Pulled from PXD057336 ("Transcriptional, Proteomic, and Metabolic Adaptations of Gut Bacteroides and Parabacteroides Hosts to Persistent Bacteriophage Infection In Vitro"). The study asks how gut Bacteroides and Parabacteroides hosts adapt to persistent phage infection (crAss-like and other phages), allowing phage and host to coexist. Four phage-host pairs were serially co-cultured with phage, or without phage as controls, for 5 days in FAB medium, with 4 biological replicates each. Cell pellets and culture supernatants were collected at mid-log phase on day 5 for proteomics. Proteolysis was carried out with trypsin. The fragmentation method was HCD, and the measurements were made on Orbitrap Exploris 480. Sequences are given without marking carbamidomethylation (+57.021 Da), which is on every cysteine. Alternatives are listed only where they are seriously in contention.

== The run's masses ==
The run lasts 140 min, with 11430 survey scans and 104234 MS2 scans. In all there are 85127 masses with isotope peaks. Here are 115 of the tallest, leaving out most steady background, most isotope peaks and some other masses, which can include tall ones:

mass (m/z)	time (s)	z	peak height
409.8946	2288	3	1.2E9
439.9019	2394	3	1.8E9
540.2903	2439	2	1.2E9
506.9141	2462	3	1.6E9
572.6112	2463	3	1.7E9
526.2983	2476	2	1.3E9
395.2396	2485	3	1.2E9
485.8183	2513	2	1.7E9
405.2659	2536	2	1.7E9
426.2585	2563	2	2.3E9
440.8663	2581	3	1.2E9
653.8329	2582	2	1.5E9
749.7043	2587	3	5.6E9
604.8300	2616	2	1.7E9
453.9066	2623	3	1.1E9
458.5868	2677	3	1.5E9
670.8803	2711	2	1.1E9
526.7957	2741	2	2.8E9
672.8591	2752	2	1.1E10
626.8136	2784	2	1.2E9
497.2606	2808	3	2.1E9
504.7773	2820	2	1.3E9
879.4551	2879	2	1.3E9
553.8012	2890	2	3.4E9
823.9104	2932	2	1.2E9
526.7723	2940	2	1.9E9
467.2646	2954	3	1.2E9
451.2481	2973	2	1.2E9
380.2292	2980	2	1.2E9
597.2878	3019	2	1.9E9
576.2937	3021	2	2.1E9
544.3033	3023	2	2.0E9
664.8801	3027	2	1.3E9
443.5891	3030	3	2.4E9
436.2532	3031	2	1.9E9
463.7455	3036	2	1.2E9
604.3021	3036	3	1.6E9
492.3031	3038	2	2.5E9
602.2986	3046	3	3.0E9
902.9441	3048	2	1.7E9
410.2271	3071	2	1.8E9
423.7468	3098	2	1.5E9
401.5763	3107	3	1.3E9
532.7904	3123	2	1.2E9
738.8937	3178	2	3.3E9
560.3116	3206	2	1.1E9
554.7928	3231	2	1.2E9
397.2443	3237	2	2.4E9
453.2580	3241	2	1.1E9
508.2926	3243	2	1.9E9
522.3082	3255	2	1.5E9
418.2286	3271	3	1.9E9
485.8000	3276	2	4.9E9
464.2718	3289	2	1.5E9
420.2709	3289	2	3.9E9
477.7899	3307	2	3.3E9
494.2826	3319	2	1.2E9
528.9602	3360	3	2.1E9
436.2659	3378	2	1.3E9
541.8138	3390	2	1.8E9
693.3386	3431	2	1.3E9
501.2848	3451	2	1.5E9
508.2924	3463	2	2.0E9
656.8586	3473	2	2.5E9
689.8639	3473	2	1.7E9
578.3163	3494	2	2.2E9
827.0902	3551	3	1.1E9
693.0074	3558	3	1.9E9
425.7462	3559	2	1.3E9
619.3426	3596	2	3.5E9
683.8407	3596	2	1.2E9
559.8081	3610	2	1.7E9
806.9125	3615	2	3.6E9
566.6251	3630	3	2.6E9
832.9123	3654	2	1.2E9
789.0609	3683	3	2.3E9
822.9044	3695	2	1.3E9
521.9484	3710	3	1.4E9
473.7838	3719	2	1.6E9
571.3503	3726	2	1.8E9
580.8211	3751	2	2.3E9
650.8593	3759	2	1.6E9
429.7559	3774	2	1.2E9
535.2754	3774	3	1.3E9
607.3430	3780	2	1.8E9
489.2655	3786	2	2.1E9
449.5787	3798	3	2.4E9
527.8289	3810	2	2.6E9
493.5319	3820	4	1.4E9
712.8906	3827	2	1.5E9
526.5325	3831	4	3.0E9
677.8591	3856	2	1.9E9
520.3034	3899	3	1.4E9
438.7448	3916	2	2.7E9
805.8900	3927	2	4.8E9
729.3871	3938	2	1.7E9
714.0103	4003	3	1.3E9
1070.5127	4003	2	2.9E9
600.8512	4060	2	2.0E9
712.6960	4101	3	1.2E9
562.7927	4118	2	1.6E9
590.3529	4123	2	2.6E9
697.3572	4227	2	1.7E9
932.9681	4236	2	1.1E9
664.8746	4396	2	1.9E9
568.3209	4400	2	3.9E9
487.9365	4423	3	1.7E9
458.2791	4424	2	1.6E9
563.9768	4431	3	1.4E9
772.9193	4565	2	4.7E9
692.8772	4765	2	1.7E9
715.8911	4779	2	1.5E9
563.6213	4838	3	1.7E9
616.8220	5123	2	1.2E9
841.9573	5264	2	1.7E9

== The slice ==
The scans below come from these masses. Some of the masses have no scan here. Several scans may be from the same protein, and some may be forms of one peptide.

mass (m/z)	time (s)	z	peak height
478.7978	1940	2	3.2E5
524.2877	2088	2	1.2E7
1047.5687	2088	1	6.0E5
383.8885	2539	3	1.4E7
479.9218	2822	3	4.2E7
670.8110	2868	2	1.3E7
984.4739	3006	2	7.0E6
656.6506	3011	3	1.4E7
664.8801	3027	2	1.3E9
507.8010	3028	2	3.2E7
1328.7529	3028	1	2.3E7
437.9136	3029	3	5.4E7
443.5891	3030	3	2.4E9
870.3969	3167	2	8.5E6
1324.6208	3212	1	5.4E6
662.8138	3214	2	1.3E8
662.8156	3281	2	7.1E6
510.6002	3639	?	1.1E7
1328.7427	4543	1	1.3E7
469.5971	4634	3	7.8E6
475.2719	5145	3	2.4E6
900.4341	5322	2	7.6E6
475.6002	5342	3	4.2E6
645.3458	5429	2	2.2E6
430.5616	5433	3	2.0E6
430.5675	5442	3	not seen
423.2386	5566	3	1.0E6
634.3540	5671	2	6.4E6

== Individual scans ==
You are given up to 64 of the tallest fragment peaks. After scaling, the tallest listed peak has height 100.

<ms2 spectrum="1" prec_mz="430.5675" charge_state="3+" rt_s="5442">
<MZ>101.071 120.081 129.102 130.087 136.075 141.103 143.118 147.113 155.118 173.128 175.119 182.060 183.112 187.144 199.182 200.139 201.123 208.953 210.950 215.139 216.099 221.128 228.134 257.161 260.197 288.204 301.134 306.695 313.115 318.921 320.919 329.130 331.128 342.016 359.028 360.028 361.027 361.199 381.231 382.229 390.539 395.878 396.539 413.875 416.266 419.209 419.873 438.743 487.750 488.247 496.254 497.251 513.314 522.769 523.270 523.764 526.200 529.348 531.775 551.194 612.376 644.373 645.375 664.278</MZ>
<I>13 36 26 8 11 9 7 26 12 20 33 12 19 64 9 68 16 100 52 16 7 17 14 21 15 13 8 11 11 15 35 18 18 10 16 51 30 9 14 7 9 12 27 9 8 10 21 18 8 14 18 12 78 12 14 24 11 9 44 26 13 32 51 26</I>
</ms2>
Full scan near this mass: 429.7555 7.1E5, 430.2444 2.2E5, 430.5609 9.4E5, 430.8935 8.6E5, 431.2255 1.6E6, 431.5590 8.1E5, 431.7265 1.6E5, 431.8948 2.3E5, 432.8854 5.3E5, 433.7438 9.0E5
Best candidate: NLADDILPQLR, carrying a sodium ion in place of a proton (+21.982 Da) at an undetermined site
ID confidence: 90%
Runners-up: none
Fragment ions: 513.31 = y4; 200.14 = a2; 531.78 = y9++; 175.12 = y1; 664.28 = b6; 257.16 = y4++; 496.25 = y8++; 438.74 = y7++; 228.13 = b2; 523.27 = y9-NH3++; 288.20 = y2; 101.07 = immonium Q; 522.77 = y9-H2O++; 416.27 = y3; 487.75 = y8-NH3++

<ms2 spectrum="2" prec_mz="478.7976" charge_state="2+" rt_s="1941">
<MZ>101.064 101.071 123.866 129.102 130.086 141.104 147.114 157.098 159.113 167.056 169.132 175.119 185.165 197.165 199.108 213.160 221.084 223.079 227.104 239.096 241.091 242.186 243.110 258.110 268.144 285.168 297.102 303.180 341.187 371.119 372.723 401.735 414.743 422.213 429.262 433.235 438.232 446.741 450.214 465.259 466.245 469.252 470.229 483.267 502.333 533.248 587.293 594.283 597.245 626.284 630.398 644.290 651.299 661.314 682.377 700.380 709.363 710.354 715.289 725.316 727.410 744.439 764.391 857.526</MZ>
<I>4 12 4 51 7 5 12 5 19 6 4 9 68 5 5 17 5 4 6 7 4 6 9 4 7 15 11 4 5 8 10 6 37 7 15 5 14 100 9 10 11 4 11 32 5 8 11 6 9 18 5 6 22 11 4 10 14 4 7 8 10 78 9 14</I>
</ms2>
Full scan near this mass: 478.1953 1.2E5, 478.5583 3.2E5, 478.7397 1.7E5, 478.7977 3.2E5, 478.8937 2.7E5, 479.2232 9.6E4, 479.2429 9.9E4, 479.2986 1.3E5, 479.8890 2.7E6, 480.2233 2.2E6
Best candidate: VINQNLKK
ID confidence: 95%
Runners-up: none
Fragment ions: 744.44 = y6; 185.17 = a2; 129.10 = y1-H2O; 213.16 = b2; 429.26 = y7++; 438.23 = b4-NH3; 857.53 = y7; 101.07 = immonium Q; 147.11 = y1; 727.41 = y6-NH3; 372.72 = y6++; 130.09 = y1-NH3; 630.40 = y5; 502.33 = y4; 682.38 = b6

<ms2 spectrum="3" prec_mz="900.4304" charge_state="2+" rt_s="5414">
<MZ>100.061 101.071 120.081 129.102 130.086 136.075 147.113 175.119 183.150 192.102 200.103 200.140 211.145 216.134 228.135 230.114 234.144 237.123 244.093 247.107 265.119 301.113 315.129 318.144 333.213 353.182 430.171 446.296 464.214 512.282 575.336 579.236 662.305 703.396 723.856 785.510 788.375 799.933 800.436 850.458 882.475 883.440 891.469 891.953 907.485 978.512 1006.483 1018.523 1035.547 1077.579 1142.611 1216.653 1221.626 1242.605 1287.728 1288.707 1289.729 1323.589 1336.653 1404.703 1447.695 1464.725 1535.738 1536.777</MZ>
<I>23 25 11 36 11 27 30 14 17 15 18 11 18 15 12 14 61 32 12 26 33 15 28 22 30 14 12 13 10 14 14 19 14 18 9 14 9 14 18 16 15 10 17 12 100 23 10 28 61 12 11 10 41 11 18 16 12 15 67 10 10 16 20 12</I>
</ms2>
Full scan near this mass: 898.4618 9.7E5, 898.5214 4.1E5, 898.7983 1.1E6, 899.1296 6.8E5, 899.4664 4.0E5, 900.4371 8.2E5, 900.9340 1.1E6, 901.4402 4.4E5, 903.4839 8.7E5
Best candidate: YTAQDWQGFQELVSK
ID confidence: 99%
Runners-up: none
Fragment ions: 907.49 = y8; 1336.65 = y11; 1035.55 = y9; 234.14 = y2; 1221.63 = y10; 129.10 = y1-H2O; 265.12 = b2; 237.12 = a2; 147.11 = y1; 333.21 = y3; 1018.52 = y9-NH3; 315.13 = int AQD; 136.08 = immonium Y; 247.11 = b2-H2O; 101.07 = immonium Q; 318.14 = b3-H2O; 1535.74 = y13; 579.24 = b5; 703.40 = y6; 200.10 = int AQ; 1464.73 = y12; 850.46 = y7; 216.13 = y2-H2O; 575.34 = y5; 446.30 = y4; 244.09 = int QD; 430.17 = int QDW; 120.08 = immonium F; 130.09 = y1-NH3; 1447.70 = y12-NH3; 464.21 = b4; 723.86 = y12-H2O++

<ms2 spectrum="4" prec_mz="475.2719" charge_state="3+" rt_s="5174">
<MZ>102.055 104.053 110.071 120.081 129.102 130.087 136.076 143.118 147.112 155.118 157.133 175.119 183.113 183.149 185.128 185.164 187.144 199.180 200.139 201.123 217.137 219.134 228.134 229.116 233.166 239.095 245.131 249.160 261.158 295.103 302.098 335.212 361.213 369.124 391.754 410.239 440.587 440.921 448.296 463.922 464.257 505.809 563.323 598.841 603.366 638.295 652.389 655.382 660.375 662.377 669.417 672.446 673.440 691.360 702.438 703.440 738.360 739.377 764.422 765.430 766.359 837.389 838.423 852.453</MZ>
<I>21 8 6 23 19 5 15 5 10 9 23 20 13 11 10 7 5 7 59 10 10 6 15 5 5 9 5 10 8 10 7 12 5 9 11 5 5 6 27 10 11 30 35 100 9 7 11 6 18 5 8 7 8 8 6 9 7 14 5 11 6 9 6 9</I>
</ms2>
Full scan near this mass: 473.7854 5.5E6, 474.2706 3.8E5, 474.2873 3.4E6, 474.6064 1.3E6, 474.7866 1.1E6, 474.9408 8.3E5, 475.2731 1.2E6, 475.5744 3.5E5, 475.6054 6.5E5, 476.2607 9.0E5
Compared with scan 1, the neutral mass is about 134.11 Da heavier. Recurring here: that scan's b2 and y1. Moved by the same mass, divided by the ion's charge: scan 1's y7++ to 505.81 (y8++ here), y8++ to 563.32 (y9++ here), y9++ to 598.84 (y10++ here).
Best candidate: NLADDILPQLRR
ID confidence: 99%
Runners-up: none
Fragment ions: 598.84 = y10++; 200.14 = a2; 563.32 = y9++; 505.81 = y8++; 448.30 = y7++; 157.13 = int LA-CO; 175.12 = y1; 228.13 = b2; 335.21 = y5++; 391.75 = y6++; 652.39 = y5-NH3; 185.13 = int LA; 852.45 = b8; 669.42 = y5; 738.36 = b7-NH3; 302.10 = int ADD; 655.38 = y11++

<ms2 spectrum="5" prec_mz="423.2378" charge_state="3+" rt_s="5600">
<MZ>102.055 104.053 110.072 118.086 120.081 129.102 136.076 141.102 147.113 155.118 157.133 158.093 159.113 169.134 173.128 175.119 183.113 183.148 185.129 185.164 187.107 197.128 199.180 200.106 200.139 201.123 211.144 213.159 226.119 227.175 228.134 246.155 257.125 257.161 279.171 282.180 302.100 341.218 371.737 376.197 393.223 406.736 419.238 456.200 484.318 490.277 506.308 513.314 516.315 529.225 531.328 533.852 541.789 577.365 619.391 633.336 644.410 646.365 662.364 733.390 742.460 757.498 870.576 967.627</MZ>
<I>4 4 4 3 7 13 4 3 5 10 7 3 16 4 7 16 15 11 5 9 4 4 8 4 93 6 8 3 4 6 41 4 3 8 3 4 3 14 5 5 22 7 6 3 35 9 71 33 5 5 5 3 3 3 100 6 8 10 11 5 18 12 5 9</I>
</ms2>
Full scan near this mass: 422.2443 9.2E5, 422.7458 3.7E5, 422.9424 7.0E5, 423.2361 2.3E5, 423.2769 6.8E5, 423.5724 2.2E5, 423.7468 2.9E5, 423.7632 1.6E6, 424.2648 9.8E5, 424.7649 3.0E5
Relative to scan 1, the neutral mass is about 21.99 Da lighter. The peaks in common include that scan's b2, y1, y4 and y4++.
Best candidate: NLADDILPQLR
ID confidence: 90%
Runners-up: none
Fragment ions: 200.14 = a2; 228.13 = b2; 513.31 = y4; 175.12 = y1; 257.16 = y4++; 529.23 = b5; 158.09 = y1-NH3; 302.10 = int ADD
Probable co-eluting peptide: LSVPIIKDIIR [z=3] - 201.12 = b2; 516.32 = y4; 644.41 = y5; 757.50 = y6; 870.58 = y7; 967.63 = y8

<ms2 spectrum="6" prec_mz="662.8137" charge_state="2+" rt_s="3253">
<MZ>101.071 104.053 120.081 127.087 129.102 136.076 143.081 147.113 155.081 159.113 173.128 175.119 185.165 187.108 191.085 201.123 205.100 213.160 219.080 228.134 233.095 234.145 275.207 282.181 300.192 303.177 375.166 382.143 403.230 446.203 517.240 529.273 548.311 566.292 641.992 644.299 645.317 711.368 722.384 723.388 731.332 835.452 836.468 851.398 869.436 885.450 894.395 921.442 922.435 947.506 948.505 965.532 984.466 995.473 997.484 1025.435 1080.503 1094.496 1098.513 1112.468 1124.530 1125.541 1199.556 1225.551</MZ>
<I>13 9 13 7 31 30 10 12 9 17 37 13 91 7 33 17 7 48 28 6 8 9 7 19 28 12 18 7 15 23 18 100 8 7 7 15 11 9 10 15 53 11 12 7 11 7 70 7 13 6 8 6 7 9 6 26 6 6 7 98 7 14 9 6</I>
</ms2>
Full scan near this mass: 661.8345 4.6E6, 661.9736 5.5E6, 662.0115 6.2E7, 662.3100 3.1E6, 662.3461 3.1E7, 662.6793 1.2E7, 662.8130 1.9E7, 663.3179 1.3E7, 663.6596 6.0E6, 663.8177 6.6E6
Best candidate: VLSMYSDPEQR
ID confidence: 99%
Runners-up: none
Fragment ions: 529.27 = y4; 1112.47 = y9; 185.17 = a2; 894.40 = y7; 731.33 = y6; 213.16 = b2; 173.13 = int LS-CO; 136.08 = immonium Y; 300.19 = b3; 1025.44 = y8; 282.18 = b3-H2O; 201.12 = int LS; 644.30 = y5; 101.07 = immonium Q; 175.12 = y1; 303.18 = y2; 104.05 = immonium M; 382.14 = int SMY; 1225.55 = y10
Probable co-eluting peptide: M[Oxidation]ATIDKLTNDGTYSNLSK [z=3] - 147.11 = y1; 219.08 = b2; 234.15 = y2; 711.37 = y6; 869.44 = y8; 984.47 = y9; 1098.51 = y10; 1199.56 = y11

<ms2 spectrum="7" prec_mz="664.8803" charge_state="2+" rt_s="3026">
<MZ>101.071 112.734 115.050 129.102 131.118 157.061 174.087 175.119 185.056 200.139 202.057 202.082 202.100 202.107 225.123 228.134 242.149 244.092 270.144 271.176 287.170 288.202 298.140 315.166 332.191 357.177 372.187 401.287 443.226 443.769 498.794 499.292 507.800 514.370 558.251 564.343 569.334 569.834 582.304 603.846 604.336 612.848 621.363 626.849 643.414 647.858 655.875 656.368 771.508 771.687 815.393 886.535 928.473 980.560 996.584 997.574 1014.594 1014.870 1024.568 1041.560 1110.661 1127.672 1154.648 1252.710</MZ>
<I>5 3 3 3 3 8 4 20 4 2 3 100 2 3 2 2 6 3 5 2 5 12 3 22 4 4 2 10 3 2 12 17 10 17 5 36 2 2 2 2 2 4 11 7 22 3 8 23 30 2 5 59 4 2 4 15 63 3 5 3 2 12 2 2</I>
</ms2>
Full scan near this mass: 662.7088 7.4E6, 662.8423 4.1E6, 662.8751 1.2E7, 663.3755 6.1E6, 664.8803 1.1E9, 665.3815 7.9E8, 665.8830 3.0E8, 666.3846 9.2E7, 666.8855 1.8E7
Best candidate: SNIQDKELILR
ID confidence: 99%
Runners-up: none
Fragment ions: 202.08 = b2; 1014.59 = y8; 886.54 = y7; 564.34 = y9++; 771.51 = y6; 656.37 = p-NH3++; 315.17 = b3; 643.41 = y5; 175.12 = y1; 514.37 = y4; 499.29 = y8-NH3++; 997.57 = y8-NH3; 288.20 = y2; 498.79 = y8-H2O++; 1127.67 = y9; 621.36 = y10++; 507.80 = y8++; 401.29 = y3; 655.88 = p-H2O++; 242.15 = int IQ; 287.17 = a3; 101.07 = immonium Q; 558.25 = b5; 815.39 = b7; 174.09 = a2; 357.18 = int IQD; 185.06 = b2-NH3; 996.58 = y8-H2O; 612.85 = y10-NH3++; 928.47 = b8; 1041.56 = b9; 443.23 = b4; 244.09 = int QD; 298.14 = b3-NH3; 1110.66 = y9-NH3; 271.18 = y2-NH3; 1154.65 = b10; 200.14 = int NI-CO; 228.13 = int NI; 372.19 = int QDK; 443.77 = y7++

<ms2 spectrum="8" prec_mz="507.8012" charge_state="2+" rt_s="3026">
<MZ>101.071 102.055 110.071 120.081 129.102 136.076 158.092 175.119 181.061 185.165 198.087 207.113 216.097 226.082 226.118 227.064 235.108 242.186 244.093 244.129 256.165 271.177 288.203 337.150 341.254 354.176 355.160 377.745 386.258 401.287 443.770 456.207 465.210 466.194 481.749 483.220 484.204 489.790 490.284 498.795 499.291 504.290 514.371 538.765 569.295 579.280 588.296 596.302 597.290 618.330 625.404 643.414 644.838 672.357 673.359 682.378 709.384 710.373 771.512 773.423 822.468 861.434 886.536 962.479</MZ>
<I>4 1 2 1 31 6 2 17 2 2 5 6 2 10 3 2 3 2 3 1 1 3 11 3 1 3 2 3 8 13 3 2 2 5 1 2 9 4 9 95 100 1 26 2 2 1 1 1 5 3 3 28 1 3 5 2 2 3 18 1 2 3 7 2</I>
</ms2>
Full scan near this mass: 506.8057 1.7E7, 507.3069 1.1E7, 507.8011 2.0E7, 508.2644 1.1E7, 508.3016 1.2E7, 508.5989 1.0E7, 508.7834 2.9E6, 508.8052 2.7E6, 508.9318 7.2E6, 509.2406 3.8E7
Compared with scan 7, the neutral mass is about 314.16 Da lighter. The two peak together, so the shorter may have broken off the longer in the ion source. Recurring here: that scan's y1, y2, y3, y4, y5, y6, y7 and y7++. Moved by the same mass: that scan's b5 to 244.09 (b2 here).
Best candidate: QDKELILR
ID confidence: 99%
Runners-up: none
Fragment ions: 499.29 = p-NH3++; 498.80 = p-H2O++; 643.41 = y5; 514.37 = y4; 771.51 = y6; 175.12 = y1; 401.29 = y3; 288.20 = y2; 226.08 = b2-H2O; 484.20 = b4-NH3; 386.26 = y6++; 886.54 = y7; 597.29 = b5-NH3; 101.07 = a1; 377.75 = y6-NH3++; 443.77 = y7++; 354.18 = b3-H2O; 244.09 = b2; 271.18 = y2-NH3; 710.37 = b6-NH3; 625.40 = y5-H2O; 227.06 = b2-NH3; 355.16 = b3-NH3; 216.10 = a2; 709.38 = b6-H2O; 158.09 = y1-NH3; 483.22 = b4-H2O; 822.47 = b7-H2O; 244.13 = int DK; 596.30 = b5-H2O; 102.06 = immonium E

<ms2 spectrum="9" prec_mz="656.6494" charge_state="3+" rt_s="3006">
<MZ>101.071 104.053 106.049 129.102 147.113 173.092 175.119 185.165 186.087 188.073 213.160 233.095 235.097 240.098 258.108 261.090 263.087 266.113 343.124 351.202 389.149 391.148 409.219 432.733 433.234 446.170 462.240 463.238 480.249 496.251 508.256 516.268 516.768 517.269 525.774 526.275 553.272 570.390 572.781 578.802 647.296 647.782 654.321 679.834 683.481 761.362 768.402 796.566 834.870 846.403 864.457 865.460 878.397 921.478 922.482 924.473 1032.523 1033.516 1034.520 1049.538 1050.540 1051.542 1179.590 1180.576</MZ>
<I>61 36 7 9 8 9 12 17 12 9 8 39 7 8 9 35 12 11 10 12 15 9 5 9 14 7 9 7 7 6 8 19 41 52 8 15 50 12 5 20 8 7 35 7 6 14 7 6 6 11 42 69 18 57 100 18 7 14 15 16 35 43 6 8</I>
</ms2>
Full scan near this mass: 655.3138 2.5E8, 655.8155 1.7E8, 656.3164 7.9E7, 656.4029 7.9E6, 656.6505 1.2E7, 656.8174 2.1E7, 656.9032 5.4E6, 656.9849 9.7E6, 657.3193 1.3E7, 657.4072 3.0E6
Best candidate: VLSM[Oxidation]YSDPEQREQEIK
ID confidence: 90%
Runners-up: none
Fragment ions: 101.07 = immonium Q; 104.05 = immonium M; 578.80 = y9++; 878.40 = y14++; 185.17 = a2; 761.36 = y12++; 846.40 = y14-CH4SO++; 129.10 = y1-H2O; 147.11 = y1; 213.16 = b2; 679.83 = y11++
Probable co-eluting peptide: MEQGPLTGSYAR [z=2] - 175.12 = y1; 261.09 = b2; 389.15 = b3; 409.22 = y3; 446.17 = b4; 496.25 = y4; 553.27 = y5; 654.32 = y6; 864.46 = y8; 921.48 = y9; 1049.54 = y10

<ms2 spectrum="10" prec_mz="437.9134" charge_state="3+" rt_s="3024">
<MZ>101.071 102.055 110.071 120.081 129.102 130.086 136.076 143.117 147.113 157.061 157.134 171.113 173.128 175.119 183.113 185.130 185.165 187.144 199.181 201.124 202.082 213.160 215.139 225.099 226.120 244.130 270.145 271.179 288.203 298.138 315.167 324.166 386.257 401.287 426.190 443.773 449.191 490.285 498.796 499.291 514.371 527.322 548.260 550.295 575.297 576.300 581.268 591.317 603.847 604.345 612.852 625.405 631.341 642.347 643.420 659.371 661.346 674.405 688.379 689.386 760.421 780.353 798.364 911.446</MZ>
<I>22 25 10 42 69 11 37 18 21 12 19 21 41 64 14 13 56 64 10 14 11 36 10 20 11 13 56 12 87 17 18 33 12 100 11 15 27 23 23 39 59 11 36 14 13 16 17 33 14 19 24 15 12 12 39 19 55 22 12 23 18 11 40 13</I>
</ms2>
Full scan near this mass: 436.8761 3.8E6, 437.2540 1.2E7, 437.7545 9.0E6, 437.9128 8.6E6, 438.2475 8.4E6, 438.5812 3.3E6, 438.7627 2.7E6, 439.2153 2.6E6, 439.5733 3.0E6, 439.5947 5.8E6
Relative to scan 7, the neutral mass is about 17.03 Da lighter. Recurring here: scan 7's b2, b3, y1, y2, y3, y4, y5 and y7++. Shifted by that mass, divided by the ion's charge: scan 7's b7 to 798.36, b8 to 911.45, y8++ to 499.29, y10++ to 612.85.
Best candidate: SNIQ[Ammonia-loss]DKELILR
ID confidence: 75%
Runners-up: something else (prob. 25%)
Fragment ions: 401.29 = y3; 288.20 = y2; 175.12 = y1; 514.37 = y4; 798.36 = b7; 499.29 = y8++; 643.42 = y5; 102.06 = immonium E; 612.85 = y10++; 490.29 = y8-H2O++; 604.35 = y10-H2O++ isotope; 315.17 = b3; 298.14 = b3-NH3; 443.77 = y7++; 625.41 = y5-H2O; 603.85 = y10-H2O++; 911.45 = b8; 386.26 = y6++; 271.18 = y2-NH3; 780.35 = b7-H2O; 202.08 = b2

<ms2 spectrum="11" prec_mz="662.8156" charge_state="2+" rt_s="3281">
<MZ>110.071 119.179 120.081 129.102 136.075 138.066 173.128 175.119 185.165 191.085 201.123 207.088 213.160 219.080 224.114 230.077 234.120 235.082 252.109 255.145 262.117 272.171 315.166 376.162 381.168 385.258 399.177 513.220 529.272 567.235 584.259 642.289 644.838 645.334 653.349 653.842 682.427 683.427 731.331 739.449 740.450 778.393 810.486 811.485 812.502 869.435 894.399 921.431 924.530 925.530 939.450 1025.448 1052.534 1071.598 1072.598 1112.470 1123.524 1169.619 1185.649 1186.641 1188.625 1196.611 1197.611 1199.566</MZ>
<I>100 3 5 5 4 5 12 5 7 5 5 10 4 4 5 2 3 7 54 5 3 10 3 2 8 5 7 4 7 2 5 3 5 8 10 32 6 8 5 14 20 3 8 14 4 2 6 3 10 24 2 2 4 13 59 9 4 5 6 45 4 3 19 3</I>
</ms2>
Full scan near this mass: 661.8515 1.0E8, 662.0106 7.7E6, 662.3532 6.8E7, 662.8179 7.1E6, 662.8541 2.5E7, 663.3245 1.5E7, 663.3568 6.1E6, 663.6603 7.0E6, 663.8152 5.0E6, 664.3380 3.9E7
Same precursor as scan 6 and at about the same time. The peaks in common include scan 6's b2, y1, y4, y6, y7, y8 and y9.
Best candidate: VLSMYSDPEQR
ID confidence: 90%
Runners-up: none
Fragment ions: 1112.47 = y9; 185.17 = a2; 529.27 = y4; 894.40 = y7; 175.12 = y1; 731.33 = y6; 136.08 = immonium Y; 213.16 = b2; 513.22 = y8++; 1025.45 = y8
Probable co-eluting peptide: HNFNAGPSILPR [z=2] - 252.11 = b2; 272.17 = y2; 385.26 = y3; 399.18 = b3; 584.26 = b5; 682.43 = y6; 739.45 = y7; 810.49 = y8; 924.53 = y9; 1071.60 = y10

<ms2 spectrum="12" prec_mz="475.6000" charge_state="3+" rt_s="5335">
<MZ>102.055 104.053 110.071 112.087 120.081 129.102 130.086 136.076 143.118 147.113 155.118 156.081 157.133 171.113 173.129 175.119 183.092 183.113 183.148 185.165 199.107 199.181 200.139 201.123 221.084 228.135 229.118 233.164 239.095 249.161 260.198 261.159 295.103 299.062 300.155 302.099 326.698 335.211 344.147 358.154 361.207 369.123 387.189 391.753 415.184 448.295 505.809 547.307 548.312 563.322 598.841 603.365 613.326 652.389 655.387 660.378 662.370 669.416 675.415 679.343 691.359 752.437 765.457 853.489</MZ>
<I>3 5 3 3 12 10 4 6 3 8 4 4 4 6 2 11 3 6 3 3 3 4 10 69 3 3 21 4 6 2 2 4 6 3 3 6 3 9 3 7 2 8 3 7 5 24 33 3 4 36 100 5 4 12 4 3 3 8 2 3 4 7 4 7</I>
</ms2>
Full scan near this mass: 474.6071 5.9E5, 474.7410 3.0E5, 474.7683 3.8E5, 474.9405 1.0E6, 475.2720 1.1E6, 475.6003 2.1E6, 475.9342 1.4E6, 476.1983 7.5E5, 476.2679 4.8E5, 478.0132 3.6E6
Compared with scan 4, the neutral mass is about 0.98 Da heavier. Recurring here: scan 4's y5, y5++, y6++, y7++, y8++, y9++, y10++ and y11++. Shifted by that mass: scan 4's b2 to 229.12.
Best candidate: N[Deamidated]LADDILPQLRR
ID confidence: 99%
Runners-up: none
Fragment ions: 598.84 = y10++; 201.12 = a2; 563.32 = y9++; 505.81 = y8++; 448.30 = y7++; 229.12 = b2; 652.39 = y5-NH3; 175.12 = y1; 335.21 = y5++; 669.42 = y5; 391.75 = y6++; 302.10 = int ADD; 415.18 = b4; 655.39 = y11++; 344.15 = int DDI; 326.70 = y5-NH3++; 387.19 = a4; 112.09 = immonium R-NH3; 300.16 = b3

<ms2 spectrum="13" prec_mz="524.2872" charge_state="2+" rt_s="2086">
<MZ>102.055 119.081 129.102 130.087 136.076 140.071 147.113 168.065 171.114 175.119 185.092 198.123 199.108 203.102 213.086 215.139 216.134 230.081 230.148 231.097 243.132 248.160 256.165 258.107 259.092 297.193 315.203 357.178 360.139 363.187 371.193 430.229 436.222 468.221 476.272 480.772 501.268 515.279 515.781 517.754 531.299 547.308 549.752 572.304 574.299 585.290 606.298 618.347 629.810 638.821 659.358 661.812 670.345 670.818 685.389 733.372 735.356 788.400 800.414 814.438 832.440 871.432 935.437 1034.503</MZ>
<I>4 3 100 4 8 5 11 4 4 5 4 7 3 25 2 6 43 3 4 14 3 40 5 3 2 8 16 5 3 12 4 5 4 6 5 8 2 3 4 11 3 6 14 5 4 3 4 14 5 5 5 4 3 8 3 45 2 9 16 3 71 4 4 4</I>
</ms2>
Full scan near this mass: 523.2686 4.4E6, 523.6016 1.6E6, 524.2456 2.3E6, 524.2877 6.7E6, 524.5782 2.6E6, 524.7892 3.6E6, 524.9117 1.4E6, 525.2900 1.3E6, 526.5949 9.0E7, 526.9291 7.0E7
Best candidate: SKVDAAIDTK
ID confidence: 99%
Runners-up: none
Fragment ions: 129.10 = y1-H2O; 832.44 = y8; 733.37 = y7; 216.13 = b2; 248.16 = y2; 315.20 = b3; 800.41 = b8; 618.35 = y6; 363.19 = y3; 147.11 = y1; 480.77 = y9++; 297.19 = b3-H2O; 198.12 = b2-H2O; 547.31 = y5; 256.17 = int AAI; 357.18 = int VDAA; 476.27 = y4; 430.23 = b4; 572.30 = b6; 130.09 = y1-NH3; 371.19 = int DAAI; 230.15 = y2-H2O; 515.78 = p-H2O++ isotope; 685.39 = b7; 515.28 = p-H2O++; 199.11 = b2-NH3; 814.44 = y8-H2O; 258.11 = int DAA; 501.27 = b5
Probable co-eluting peptide: TEEIYM[Oxidation]EQNNKR [z=3] - 175.12 = y1; 231.10 = b2; 360.14 = b3; 531.30 = y4; 659.36 = y5; 788.40 = y6; 935.44 = y7

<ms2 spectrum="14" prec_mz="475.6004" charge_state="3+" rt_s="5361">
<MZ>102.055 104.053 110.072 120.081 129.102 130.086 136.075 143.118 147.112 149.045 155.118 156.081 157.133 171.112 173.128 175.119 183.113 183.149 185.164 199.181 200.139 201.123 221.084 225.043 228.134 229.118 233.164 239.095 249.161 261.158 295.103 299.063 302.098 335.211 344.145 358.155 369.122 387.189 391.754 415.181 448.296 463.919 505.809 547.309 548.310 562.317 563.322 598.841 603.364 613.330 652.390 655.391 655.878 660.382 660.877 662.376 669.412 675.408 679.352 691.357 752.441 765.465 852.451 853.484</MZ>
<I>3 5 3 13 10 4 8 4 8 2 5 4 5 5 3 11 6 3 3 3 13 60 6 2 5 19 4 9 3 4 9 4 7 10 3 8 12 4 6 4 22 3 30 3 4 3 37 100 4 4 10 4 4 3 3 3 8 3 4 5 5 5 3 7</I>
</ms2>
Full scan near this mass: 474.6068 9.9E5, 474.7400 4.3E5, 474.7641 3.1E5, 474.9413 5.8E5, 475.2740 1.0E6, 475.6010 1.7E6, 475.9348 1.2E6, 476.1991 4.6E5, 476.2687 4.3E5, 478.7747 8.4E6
Same precursor as scan 12 and at about the same time. Shared peaks include that scan's y5, y5++, y6++, y7++, y8++, y9++, y10++ and y11++.
Best candidate: N[Deamidated]LADDILPQLRR
ID confidence: 95%
Runners-up: none
Fragment ions: 598.84 = y10++; 201.12 = a2; 563.32 = y9++; 505.81 = y8++; 448.30 = y7++; 229.12 = b2; 175.12 = y1; 335.21 = y5++; 652.39 = y5-NH3; 669.41 = y5; 302.10 = int ADD; 391.75 = y6++; 765.47 = y6-NH3; 387.19 = a4; 415.18 = b4; 655.39 = y11++; 344.15 = int DDI

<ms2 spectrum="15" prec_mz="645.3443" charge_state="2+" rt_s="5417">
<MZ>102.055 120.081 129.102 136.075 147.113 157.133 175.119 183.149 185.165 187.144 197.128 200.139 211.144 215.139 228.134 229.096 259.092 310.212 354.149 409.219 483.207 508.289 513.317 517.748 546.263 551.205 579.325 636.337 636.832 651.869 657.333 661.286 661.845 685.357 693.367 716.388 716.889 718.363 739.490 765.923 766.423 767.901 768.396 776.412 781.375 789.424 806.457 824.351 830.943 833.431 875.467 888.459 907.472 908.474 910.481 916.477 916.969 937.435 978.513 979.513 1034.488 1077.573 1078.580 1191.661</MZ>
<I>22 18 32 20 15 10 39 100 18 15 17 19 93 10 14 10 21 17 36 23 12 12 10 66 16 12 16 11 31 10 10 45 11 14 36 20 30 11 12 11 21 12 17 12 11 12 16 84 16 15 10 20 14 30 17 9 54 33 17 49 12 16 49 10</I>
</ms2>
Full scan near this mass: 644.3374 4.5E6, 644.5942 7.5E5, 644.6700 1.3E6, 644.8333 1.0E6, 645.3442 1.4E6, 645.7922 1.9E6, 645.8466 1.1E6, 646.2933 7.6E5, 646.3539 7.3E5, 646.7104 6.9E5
Best candidate: not identified

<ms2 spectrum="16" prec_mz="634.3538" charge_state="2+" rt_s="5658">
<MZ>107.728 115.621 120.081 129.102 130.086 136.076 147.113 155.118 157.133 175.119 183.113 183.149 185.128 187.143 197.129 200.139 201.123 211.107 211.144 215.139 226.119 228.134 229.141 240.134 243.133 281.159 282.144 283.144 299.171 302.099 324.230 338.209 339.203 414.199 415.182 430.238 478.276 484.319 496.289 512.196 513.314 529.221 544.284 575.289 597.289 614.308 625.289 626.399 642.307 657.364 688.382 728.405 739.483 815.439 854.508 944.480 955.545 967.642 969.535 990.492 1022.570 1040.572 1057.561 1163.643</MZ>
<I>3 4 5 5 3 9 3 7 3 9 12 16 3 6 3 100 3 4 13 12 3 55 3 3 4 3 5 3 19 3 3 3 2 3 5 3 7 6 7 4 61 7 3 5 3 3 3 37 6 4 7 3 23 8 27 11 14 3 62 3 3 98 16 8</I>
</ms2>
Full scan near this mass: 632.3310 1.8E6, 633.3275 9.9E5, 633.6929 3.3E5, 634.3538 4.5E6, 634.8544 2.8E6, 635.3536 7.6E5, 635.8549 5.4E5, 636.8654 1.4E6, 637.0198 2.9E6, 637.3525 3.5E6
Same neutral mass as scan 5, in a different charge state. Shared peaks include scan 5's b2, b5, y1 and y4.
Best candidate: NLADDILPQLR
ID confidence: 99%
Runners-up: none
Fragment ions: 200.14 = a2; 1040.57 = y9; 969.54 = y8; 513.31 = y4; 228.13 = b2; 626.40 = y5; 854.51 = y7; 739.48 = y6; 299.17 = b3; 183.15 = int LP-CO; 211.14 = int LP; 175.12 = y1; 496.29 = y4-NH3; 529.22 = b5; 642.31 = b6; 282.14 = b3-NH3; 415.18 = int LADD; 211.11 = b2-NH3; 512.20 = b5-NH3; 302.10 = int ADD; 1022.57 = y9-H2O; 157.13 = int LA-CO; 226.12 = int PQ; 414.20 = b4; 185.13 = int LA; 281.16 = b3-H2O; 324.23 = int ILP; 339.20 = int LPQ

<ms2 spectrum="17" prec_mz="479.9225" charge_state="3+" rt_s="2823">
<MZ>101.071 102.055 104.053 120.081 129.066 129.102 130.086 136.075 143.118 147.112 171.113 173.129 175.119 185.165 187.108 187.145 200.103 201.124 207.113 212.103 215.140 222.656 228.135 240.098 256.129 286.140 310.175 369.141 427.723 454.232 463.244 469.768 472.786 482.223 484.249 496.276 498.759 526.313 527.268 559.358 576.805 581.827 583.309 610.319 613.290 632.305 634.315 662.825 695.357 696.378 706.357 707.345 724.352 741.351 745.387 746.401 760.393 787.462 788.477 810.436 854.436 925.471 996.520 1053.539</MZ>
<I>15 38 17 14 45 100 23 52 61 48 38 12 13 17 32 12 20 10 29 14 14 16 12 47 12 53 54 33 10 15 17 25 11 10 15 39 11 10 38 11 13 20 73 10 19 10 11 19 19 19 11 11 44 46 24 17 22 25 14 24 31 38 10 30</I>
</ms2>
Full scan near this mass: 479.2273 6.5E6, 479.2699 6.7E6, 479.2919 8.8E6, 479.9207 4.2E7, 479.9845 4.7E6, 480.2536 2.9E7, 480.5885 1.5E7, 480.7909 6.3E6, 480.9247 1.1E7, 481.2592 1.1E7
Best candidate: EQEIKNISSVYK
ID confidence: 99%
Runners-up: none
Fragment ions: 129.10 = y1-H2O; 583.31 = y5; 310.18 = y2; 136.08 = immonium Y; 147.11 = y1; 240.10 = b2-H2O; 496.28 = y4; 102.06 = a1; 369.14 = b3-H2O; 469.77 = y8++; 810.44 = y7; 130.09 = y1-NH3; 581.83 = y10-H2O++; 101.07 = immonium Q; 482.22 = b4-H2O; 526.31 = y9++; 610.32 = b5-H2O
Probable co-eluting peptide: LGDVGAAIQEHAEK [z=3] - 171.11 = b2; 286.14 = b3; 484.25 = y4; 613.29 = y5; 741.35 = y6; 854.44 = y7; 925.47 = y8

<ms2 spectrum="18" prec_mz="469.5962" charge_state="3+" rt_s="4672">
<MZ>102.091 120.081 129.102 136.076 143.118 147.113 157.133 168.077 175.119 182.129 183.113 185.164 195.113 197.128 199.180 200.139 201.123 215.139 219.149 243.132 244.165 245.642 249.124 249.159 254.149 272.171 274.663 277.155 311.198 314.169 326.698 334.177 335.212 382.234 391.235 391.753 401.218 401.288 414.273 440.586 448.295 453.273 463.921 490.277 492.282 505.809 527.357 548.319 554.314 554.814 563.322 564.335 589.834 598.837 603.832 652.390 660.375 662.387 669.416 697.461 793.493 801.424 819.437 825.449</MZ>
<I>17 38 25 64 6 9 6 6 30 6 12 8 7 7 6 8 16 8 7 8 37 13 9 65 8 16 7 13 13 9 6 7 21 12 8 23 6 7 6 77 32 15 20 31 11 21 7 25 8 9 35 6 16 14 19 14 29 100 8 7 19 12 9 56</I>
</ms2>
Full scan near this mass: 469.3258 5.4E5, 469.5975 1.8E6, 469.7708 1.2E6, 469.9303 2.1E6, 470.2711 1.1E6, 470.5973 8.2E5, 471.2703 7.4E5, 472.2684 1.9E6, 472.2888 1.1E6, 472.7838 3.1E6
Against scan 4, the neutral mass is about 17.03 Da lighter. Shared peaks include that scan's y1, y5, y5++, y6++, y7++, y8++, y9++ and y10++.
Best candidate: N[Ammonia-loss]LADDILPQLRR
ID confidence: 75%
Runners-up: something else (prob. 25%)
Fragment ions: 563.32 = y9++; 448.30 = y7++; 175.12 = y1; 391.75 = y6++; 335.21 = y5++; 505.81 = y8++; 463.92 = p-NH3+++; 589.83 = y10-H2O++; 652.39 = y5-NH3; 598.84 = y10++; 183.11 = a2; 554.81 = y9-NH3++; 554.31 = y9-H2O++; 254.15 = a3; 669.42 = y5; 326.70 = y5-NH3++

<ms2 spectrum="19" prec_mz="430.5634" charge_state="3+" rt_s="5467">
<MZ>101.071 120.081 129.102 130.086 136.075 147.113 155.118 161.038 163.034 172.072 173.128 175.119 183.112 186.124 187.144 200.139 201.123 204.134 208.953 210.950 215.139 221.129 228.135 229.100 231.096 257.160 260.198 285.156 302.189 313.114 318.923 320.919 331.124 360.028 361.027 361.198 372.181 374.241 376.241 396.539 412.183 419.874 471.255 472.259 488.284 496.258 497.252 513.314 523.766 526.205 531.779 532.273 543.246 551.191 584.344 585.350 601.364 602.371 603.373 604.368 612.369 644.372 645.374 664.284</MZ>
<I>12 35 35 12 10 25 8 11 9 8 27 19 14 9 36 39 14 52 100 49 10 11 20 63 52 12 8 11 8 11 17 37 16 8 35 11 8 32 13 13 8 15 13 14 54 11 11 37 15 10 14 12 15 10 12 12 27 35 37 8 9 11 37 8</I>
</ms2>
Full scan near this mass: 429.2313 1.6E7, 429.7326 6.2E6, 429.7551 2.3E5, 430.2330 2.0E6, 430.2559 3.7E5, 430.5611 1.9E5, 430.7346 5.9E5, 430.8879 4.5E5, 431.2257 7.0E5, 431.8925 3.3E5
Best candidate: NLADDILPQLR, carrying a sodium ion in place of a proton (+21.982 Da) at an undetermined site
ID confidence: 35%
Runners-up: something else (prob. 65%)
Fragment ions: 200.14 = a2; 513.31 = y4; 228.14 = b2; 175.12 = y1; 531.78 = y9++; 101.07 = immonium Q; 257.16 = y4++; 496.26 = y8++; 664.28 = b6

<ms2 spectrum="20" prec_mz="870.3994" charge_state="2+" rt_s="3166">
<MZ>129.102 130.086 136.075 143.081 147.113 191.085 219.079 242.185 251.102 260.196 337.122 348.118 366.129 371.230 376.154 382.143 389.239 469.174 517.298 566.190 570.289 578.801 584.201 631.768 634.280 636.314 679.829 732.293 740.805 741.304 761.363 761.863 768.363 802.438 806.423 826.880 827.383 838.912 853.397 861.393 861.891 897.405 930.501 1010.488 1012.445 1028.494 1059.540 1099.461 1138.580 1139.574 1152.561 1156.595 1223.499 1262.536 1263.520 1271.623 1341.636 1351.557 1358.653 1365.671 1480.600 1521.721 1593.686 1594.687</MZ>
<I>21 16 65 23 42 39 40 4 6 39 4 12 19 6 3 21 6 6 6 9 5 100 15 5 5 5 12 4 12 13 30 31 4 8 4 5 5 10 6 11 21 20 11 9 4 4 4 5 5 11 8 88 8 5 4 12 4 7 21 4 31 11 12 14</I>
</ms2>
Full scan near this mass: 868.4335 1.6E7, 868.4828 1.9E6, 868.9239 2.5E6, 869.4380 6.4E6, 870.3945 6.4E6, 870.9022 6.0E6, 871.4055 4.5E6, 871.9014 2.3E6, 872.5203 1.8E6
Compared with scan 9, this peptide measures about 228.14 Da lighter. The peaks in common include scan 9's y1, y9++, y11++ and y12++.
Best candidate: SMYSDPEQREQEIK
ID confidence: 99%
Runners-up: none
Fragment ions: 578.80 = y9++; 1156.60 = y9; 136.08 = immonium Y; 147.11 = y1; 219.08 = b2; 260.20 = y2; 191.09 = a2; 761.86 = y12++ isotope; 1480.60 = b12; 761.36 = y12++; 1358.65 = y11; 382.14 = b3; 861.89 = p-NH3++; 129.10 = y1-H2O; 366.13 = int YSD; 130.09 = y1-NH3; 584.20 = b5; 1594.69 = b13 isotope; 741.30 = b12++ isotope; 679.83 = y11++; 1271.62 = y10; 1593.69 = b13; 740.81 = b12++; 348.12 = int YSD-H2O; 930.50 = y7; 861.39 = p-H2O++; 1139.57 = y9-NH3; 1521.72 = y12; 566.19 = b5-H2O; 802.44 = y6; 1223.50 = b10; 1351.56 = b11; 517.30 = y4; 251.10 = int YS; 389.24 = y3; 371.23 = y3-H2O; 469.17 = b4; 827.38 = y13++ isotope; 570.29 = y9-NH3++; 636.31 = y10++; 1138.58 = y9-H2O; 826.88 = y13++; 1059.54 = y8; 1341.64 = y11-NH3; 768.36 = int PEQREQ; 242.19 = y2-H2O; 732.29 = b12-NH3++

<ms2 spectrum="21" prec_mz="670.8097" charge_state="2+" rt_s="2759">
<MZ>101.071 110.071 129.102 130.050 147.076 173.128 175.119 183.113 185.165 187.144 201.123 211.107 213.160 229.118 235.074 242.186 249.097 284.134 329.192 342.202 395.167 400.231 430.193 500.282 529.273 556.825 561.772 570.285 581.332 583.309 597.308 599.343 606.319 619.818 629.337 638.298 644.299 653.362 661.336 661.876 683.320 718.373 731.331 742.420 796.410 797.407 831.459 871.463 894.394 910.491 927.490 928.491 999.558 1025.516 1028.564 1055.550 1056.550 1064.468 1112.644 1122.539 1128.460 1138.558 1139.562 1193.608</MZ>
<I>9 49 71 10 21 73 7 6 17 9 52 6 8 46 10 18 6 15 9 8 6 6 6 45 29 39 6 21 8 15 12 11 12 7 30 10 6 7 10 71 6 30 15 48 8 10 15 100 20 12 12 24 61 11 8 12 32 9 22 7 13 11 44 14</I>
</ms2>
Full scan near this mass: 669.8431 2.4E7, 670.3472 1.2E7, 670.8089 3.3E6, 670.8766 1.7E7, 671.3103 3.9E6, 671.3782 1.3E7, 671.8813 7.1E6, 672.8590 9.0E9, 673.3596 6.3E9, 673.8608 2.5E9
Compared with scan 11, the neutral mass is about 15.99 Da heavier. Recurring here: that scan's b2, y1, y4, y6 and y7. Shifted by that mass: scan 11's y9 to 1128.46.
Best candidate: VLSM[Oxidation]YSDPEQR
ID confidence: 90%
Runners-up: none
Fragment ions: 529.27 = y4; 894.39 = y7; 185.17 = a2; 731.33 = y6; 1128.46 = y9; 101.07 = immonium Q; 1064.47 = y9-CH4SO; 213.16 = b2; 175.12 = y1; 644.30 = y5
Probable co-eluting peptide: EVIKEIQTAGPR [z=2] - 229.12 = b2; 329.19 = y3; 342.20 = b3; 400.23 = y4; 599.34 = b5; 629.34 = y6; 742.42 = y7; 871.46 = y8; 999.56 = y9; 1112.64 = y10

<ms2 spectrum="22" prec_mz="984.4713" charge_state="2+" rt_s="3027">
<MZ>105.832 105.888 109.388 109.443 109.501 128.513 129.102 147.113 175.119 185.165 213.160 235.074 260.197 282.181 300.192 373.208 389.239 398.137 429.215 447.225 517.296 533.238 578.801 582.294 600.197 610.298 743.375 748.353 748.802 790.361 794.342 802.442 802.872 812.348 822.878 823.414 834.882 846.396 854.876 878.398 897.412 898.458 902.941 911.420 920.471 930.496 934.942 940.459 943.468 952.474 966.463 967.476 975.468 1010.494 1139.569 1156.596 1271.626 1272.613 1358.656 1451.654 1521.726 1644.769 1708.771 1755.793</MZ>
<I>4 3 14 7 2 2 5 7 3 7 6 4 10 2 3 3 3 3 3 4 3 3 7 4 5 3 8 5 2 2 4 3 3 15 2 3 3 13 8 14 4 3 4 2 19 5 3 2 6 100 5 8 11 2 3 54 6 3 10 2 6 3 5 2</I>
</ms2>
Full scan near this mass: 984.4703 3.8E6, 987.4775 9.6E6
Same neutral mass as scan 9, in a different charge state and at about the same time. The peaks in common include that scan's b2, y1, y9++ and y14++.
Best candidate: VLSM[Oxidation]YSDPEQREQEIK
ID confidence: 99%
Runners-up: none
Fragment ions: 952.47 = p-CH4SO++; 1156.60 = y9; 812.35 = b7; 878.40 = y14++; 846.40 = y14-CH4SO++; 975.47 = p-H2O++; 260.20 = y2; 1358.66 = y11; 854.88 = b14++; 147.11 = y1; 185.17 = a2; 578.80 = y9++; 213.16 = b2; 1521.73 = y12; 1271.63 = y10; 930.50 = y7; 129.10 = y1-H2O; 748.35 = b7-CH4SO; 1708.77 = b14; 235.07 = int SM[Oxidation]; 902.94 = y15-CH4SO++; 582.29 = a5; 794.34 = b7-H2O; 447.23 = b4; 300.19 = b3; 934.94 = y15++; 834.88 = y13++; 517.30 = y4; 1139.57 = y9-NH3; 802.44 = y6; 610.30 = b5; 429.22 = b4-H2O; 389.24 = y3; 398.14 = int SM[Oxidation]Y; 282.18 = b3-H2O; 790.36 = b13++; 911.42 = b15++; 1755.79 = y14; 1451.65 = b12

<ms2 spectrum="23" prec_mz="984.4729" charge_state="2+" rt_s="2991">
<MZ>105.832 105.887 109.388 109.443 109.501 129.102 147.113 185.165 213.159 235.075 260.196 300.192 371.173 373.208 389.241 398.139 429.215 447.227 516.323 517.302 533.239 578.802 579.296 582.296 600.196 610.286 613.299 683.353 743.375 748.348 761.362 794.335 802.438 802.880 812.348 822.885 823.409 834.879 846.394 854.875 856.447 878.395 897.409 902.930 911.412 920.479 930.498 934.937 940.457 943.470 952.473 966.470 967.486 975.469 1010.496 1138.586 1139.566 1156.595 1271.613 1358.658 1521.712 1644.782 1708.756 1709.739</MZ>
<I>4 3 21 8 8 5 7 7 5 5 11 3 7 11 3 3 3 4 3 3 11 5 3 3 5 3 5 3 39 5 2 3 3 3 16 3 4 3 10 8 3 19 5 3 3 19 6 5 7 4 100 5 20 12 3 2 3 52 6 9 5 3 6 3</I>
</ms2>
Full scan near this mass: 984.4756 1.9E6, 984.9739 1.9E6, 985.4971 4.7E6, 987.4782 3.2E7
Same precursor as scan 22. Shared peaks include that scan's y9, y9++, y10, y11, y12, y13++, y14++ and y15++.
Best candidate: VLSM[Oxidation]YSDPEQREQEIK
ID confidence: 99%
Runners-up: none
Fragment ions: 952.47 = p-CH4SO++; 1156.60 = y9; 878.40 = y14++; 812.35 = b7; 975.47 = p-H2O++; 260.20 = y2; 846.39 = y14-CH4SO++; 1358.66 = y11; 854.88 = b14++; 147.11 = y1; 185.17 = a2; 1271.61 = y10; 930.50 = y7; 1708.76 = b14; 578.80 = y9++; 748.35 = b7-CH4SO; 213.16 = b2; 1521.71 = y12; 934.94 = y15++; 129.10 = y1-H2O; 447.23 = b4; 300.19 = b3; 794.34 = b7-H2O; 398.14 = int SM[Oxidation]Y; 1139.57 = y9-NH3; 911.41 = b15++; 834.88 = y13++; 517.30 = y4; 582.30 = a5; 610.29 = b5; 802.88 = y13-CH4SO++; 389.24 = y3; 429.22 = b4-H2O; 802.44 = y6; 1138.59 = y9-H2O; 761.36 = y12++

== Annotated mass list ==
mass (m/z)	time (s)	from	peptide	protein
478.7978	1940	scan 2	VINQNLKK	Tetratricopeptide repeat protein (A0A412P5Y6)
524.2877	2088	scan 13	SKVDAAIDTK	Tetratricopeptide repeat protein (A0A412P5Y6)
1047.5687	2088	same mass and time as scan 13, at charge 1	SKVDAAIDTK	Tetratricopeptide repeat protein (A0A412P5Y6)
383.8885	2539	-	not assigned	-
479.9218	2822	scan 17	EQEIKNISSVYK	Tetratricopeptide repeat protein (A0A412P5Y6)
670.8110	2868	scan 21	VLSM[Oxidation]YSDPEQR	Tetratricopeptide repeat protein (A0A412P5Y6)
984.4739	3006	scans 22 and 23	VLSM[Oxidation]YSDPEQREQEIK	Tetratricopeptide repeat protein (A0A412P5Y6)
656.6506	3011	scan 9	VLSM[Oxidation]YSDPEQREQEIK	Tetratricopeptide repeat protein (A0A412P5Y6)
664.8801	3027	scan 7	SNIQDKELILR	Tetratricopeptide repeat protein (A0A412P5Y6)
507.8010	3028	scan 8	QDKELILR	Tetratricopeptide repeat protein (A0A412P5Y6)
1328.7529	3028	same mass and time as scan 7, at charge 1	SNIQDKELILR	Tetratricopeptide repeat protein (A0A412P5Y6)
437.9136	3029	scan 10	SNIQ[Ammonia-loss]DKELILR (uncertain)	Tetratricopeptide repeat protein (A0A412P5Y6), if the peptide is right
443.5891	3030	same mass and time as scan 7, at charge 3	SNIQDKELILR	Tetratricopeptide repeat protein (A0A412P5Y6)
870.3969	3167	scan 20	SMYSDPEQREQEIK	Tetratricopeptide repeat protein (A0A412P5Y6)
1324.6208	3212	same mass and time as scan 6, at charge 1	VLSMYSDPEQR	Tetratricopeptide repeat protein (A0A412P5Y6)
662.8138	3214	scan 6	VLSMYSDPEQR	Tetratricopeptide repeat protein (A0A412P5Y6)
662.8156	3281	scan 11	VLSMYSDPEQR	Tetratricopeptide repeat protein (A0A412P5Y6)
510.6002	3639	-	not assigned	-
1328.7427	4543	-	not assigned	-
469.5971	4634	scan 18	N[Ammonia-loss]LADDILPQLRR (uncertain)	Tetratricopeptide repeat protein (A0A412P5Y6), if the peptide is right
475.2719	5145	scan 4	NLADDILPQLRR	Tetratricopeptide repeat protein (A0A412P5Y6)
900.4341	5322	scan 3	YTAQDWQGFQELVSK	Tetratricopeptide repeat protein (A0A412P5Y6)
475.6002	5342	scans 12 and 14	N[Deamidated]LADDILPQLRR	Tetratricopeptide repeat protein (A0A412P5Y6)
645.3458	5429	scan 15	not assigned	-
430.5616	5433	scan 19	NLADDILPQLR plus a sodium ion in place of a proton (+21.982 Da), site not determined (only a guess)	Tetratricopeptide repeat protein (A0A412P5Y6), if the peptide is right
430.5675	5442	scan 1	NLADDILPQLR + a sodium ion in place of a proton (+21.982 Da) (site open)	Tetratricopeptide repeat protein (A0A412P5Y6)
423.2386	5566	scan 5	NLADDILPQLR	Tetratricopeptide repeat protein (A0A412P5Y6)
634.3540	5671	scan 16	NLADDILPQLR	Tetratricopeptide repeat protein (A0A412P5Y6)

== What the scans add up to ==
- Scans 1, 2, 3, 4, 5, 6, 7, 8, 9, 11, 12, 13, 14, 16, 17, 20, 21, 22 and 23: 11 peptides of Tetratricopeptide repeat protein (DWX27_16610, A0A412P5Y6, Bacteroides intestinalis). These scans cover residues 248-326 of its 563 residues. Scans 10, 18 and 19 may belong here too.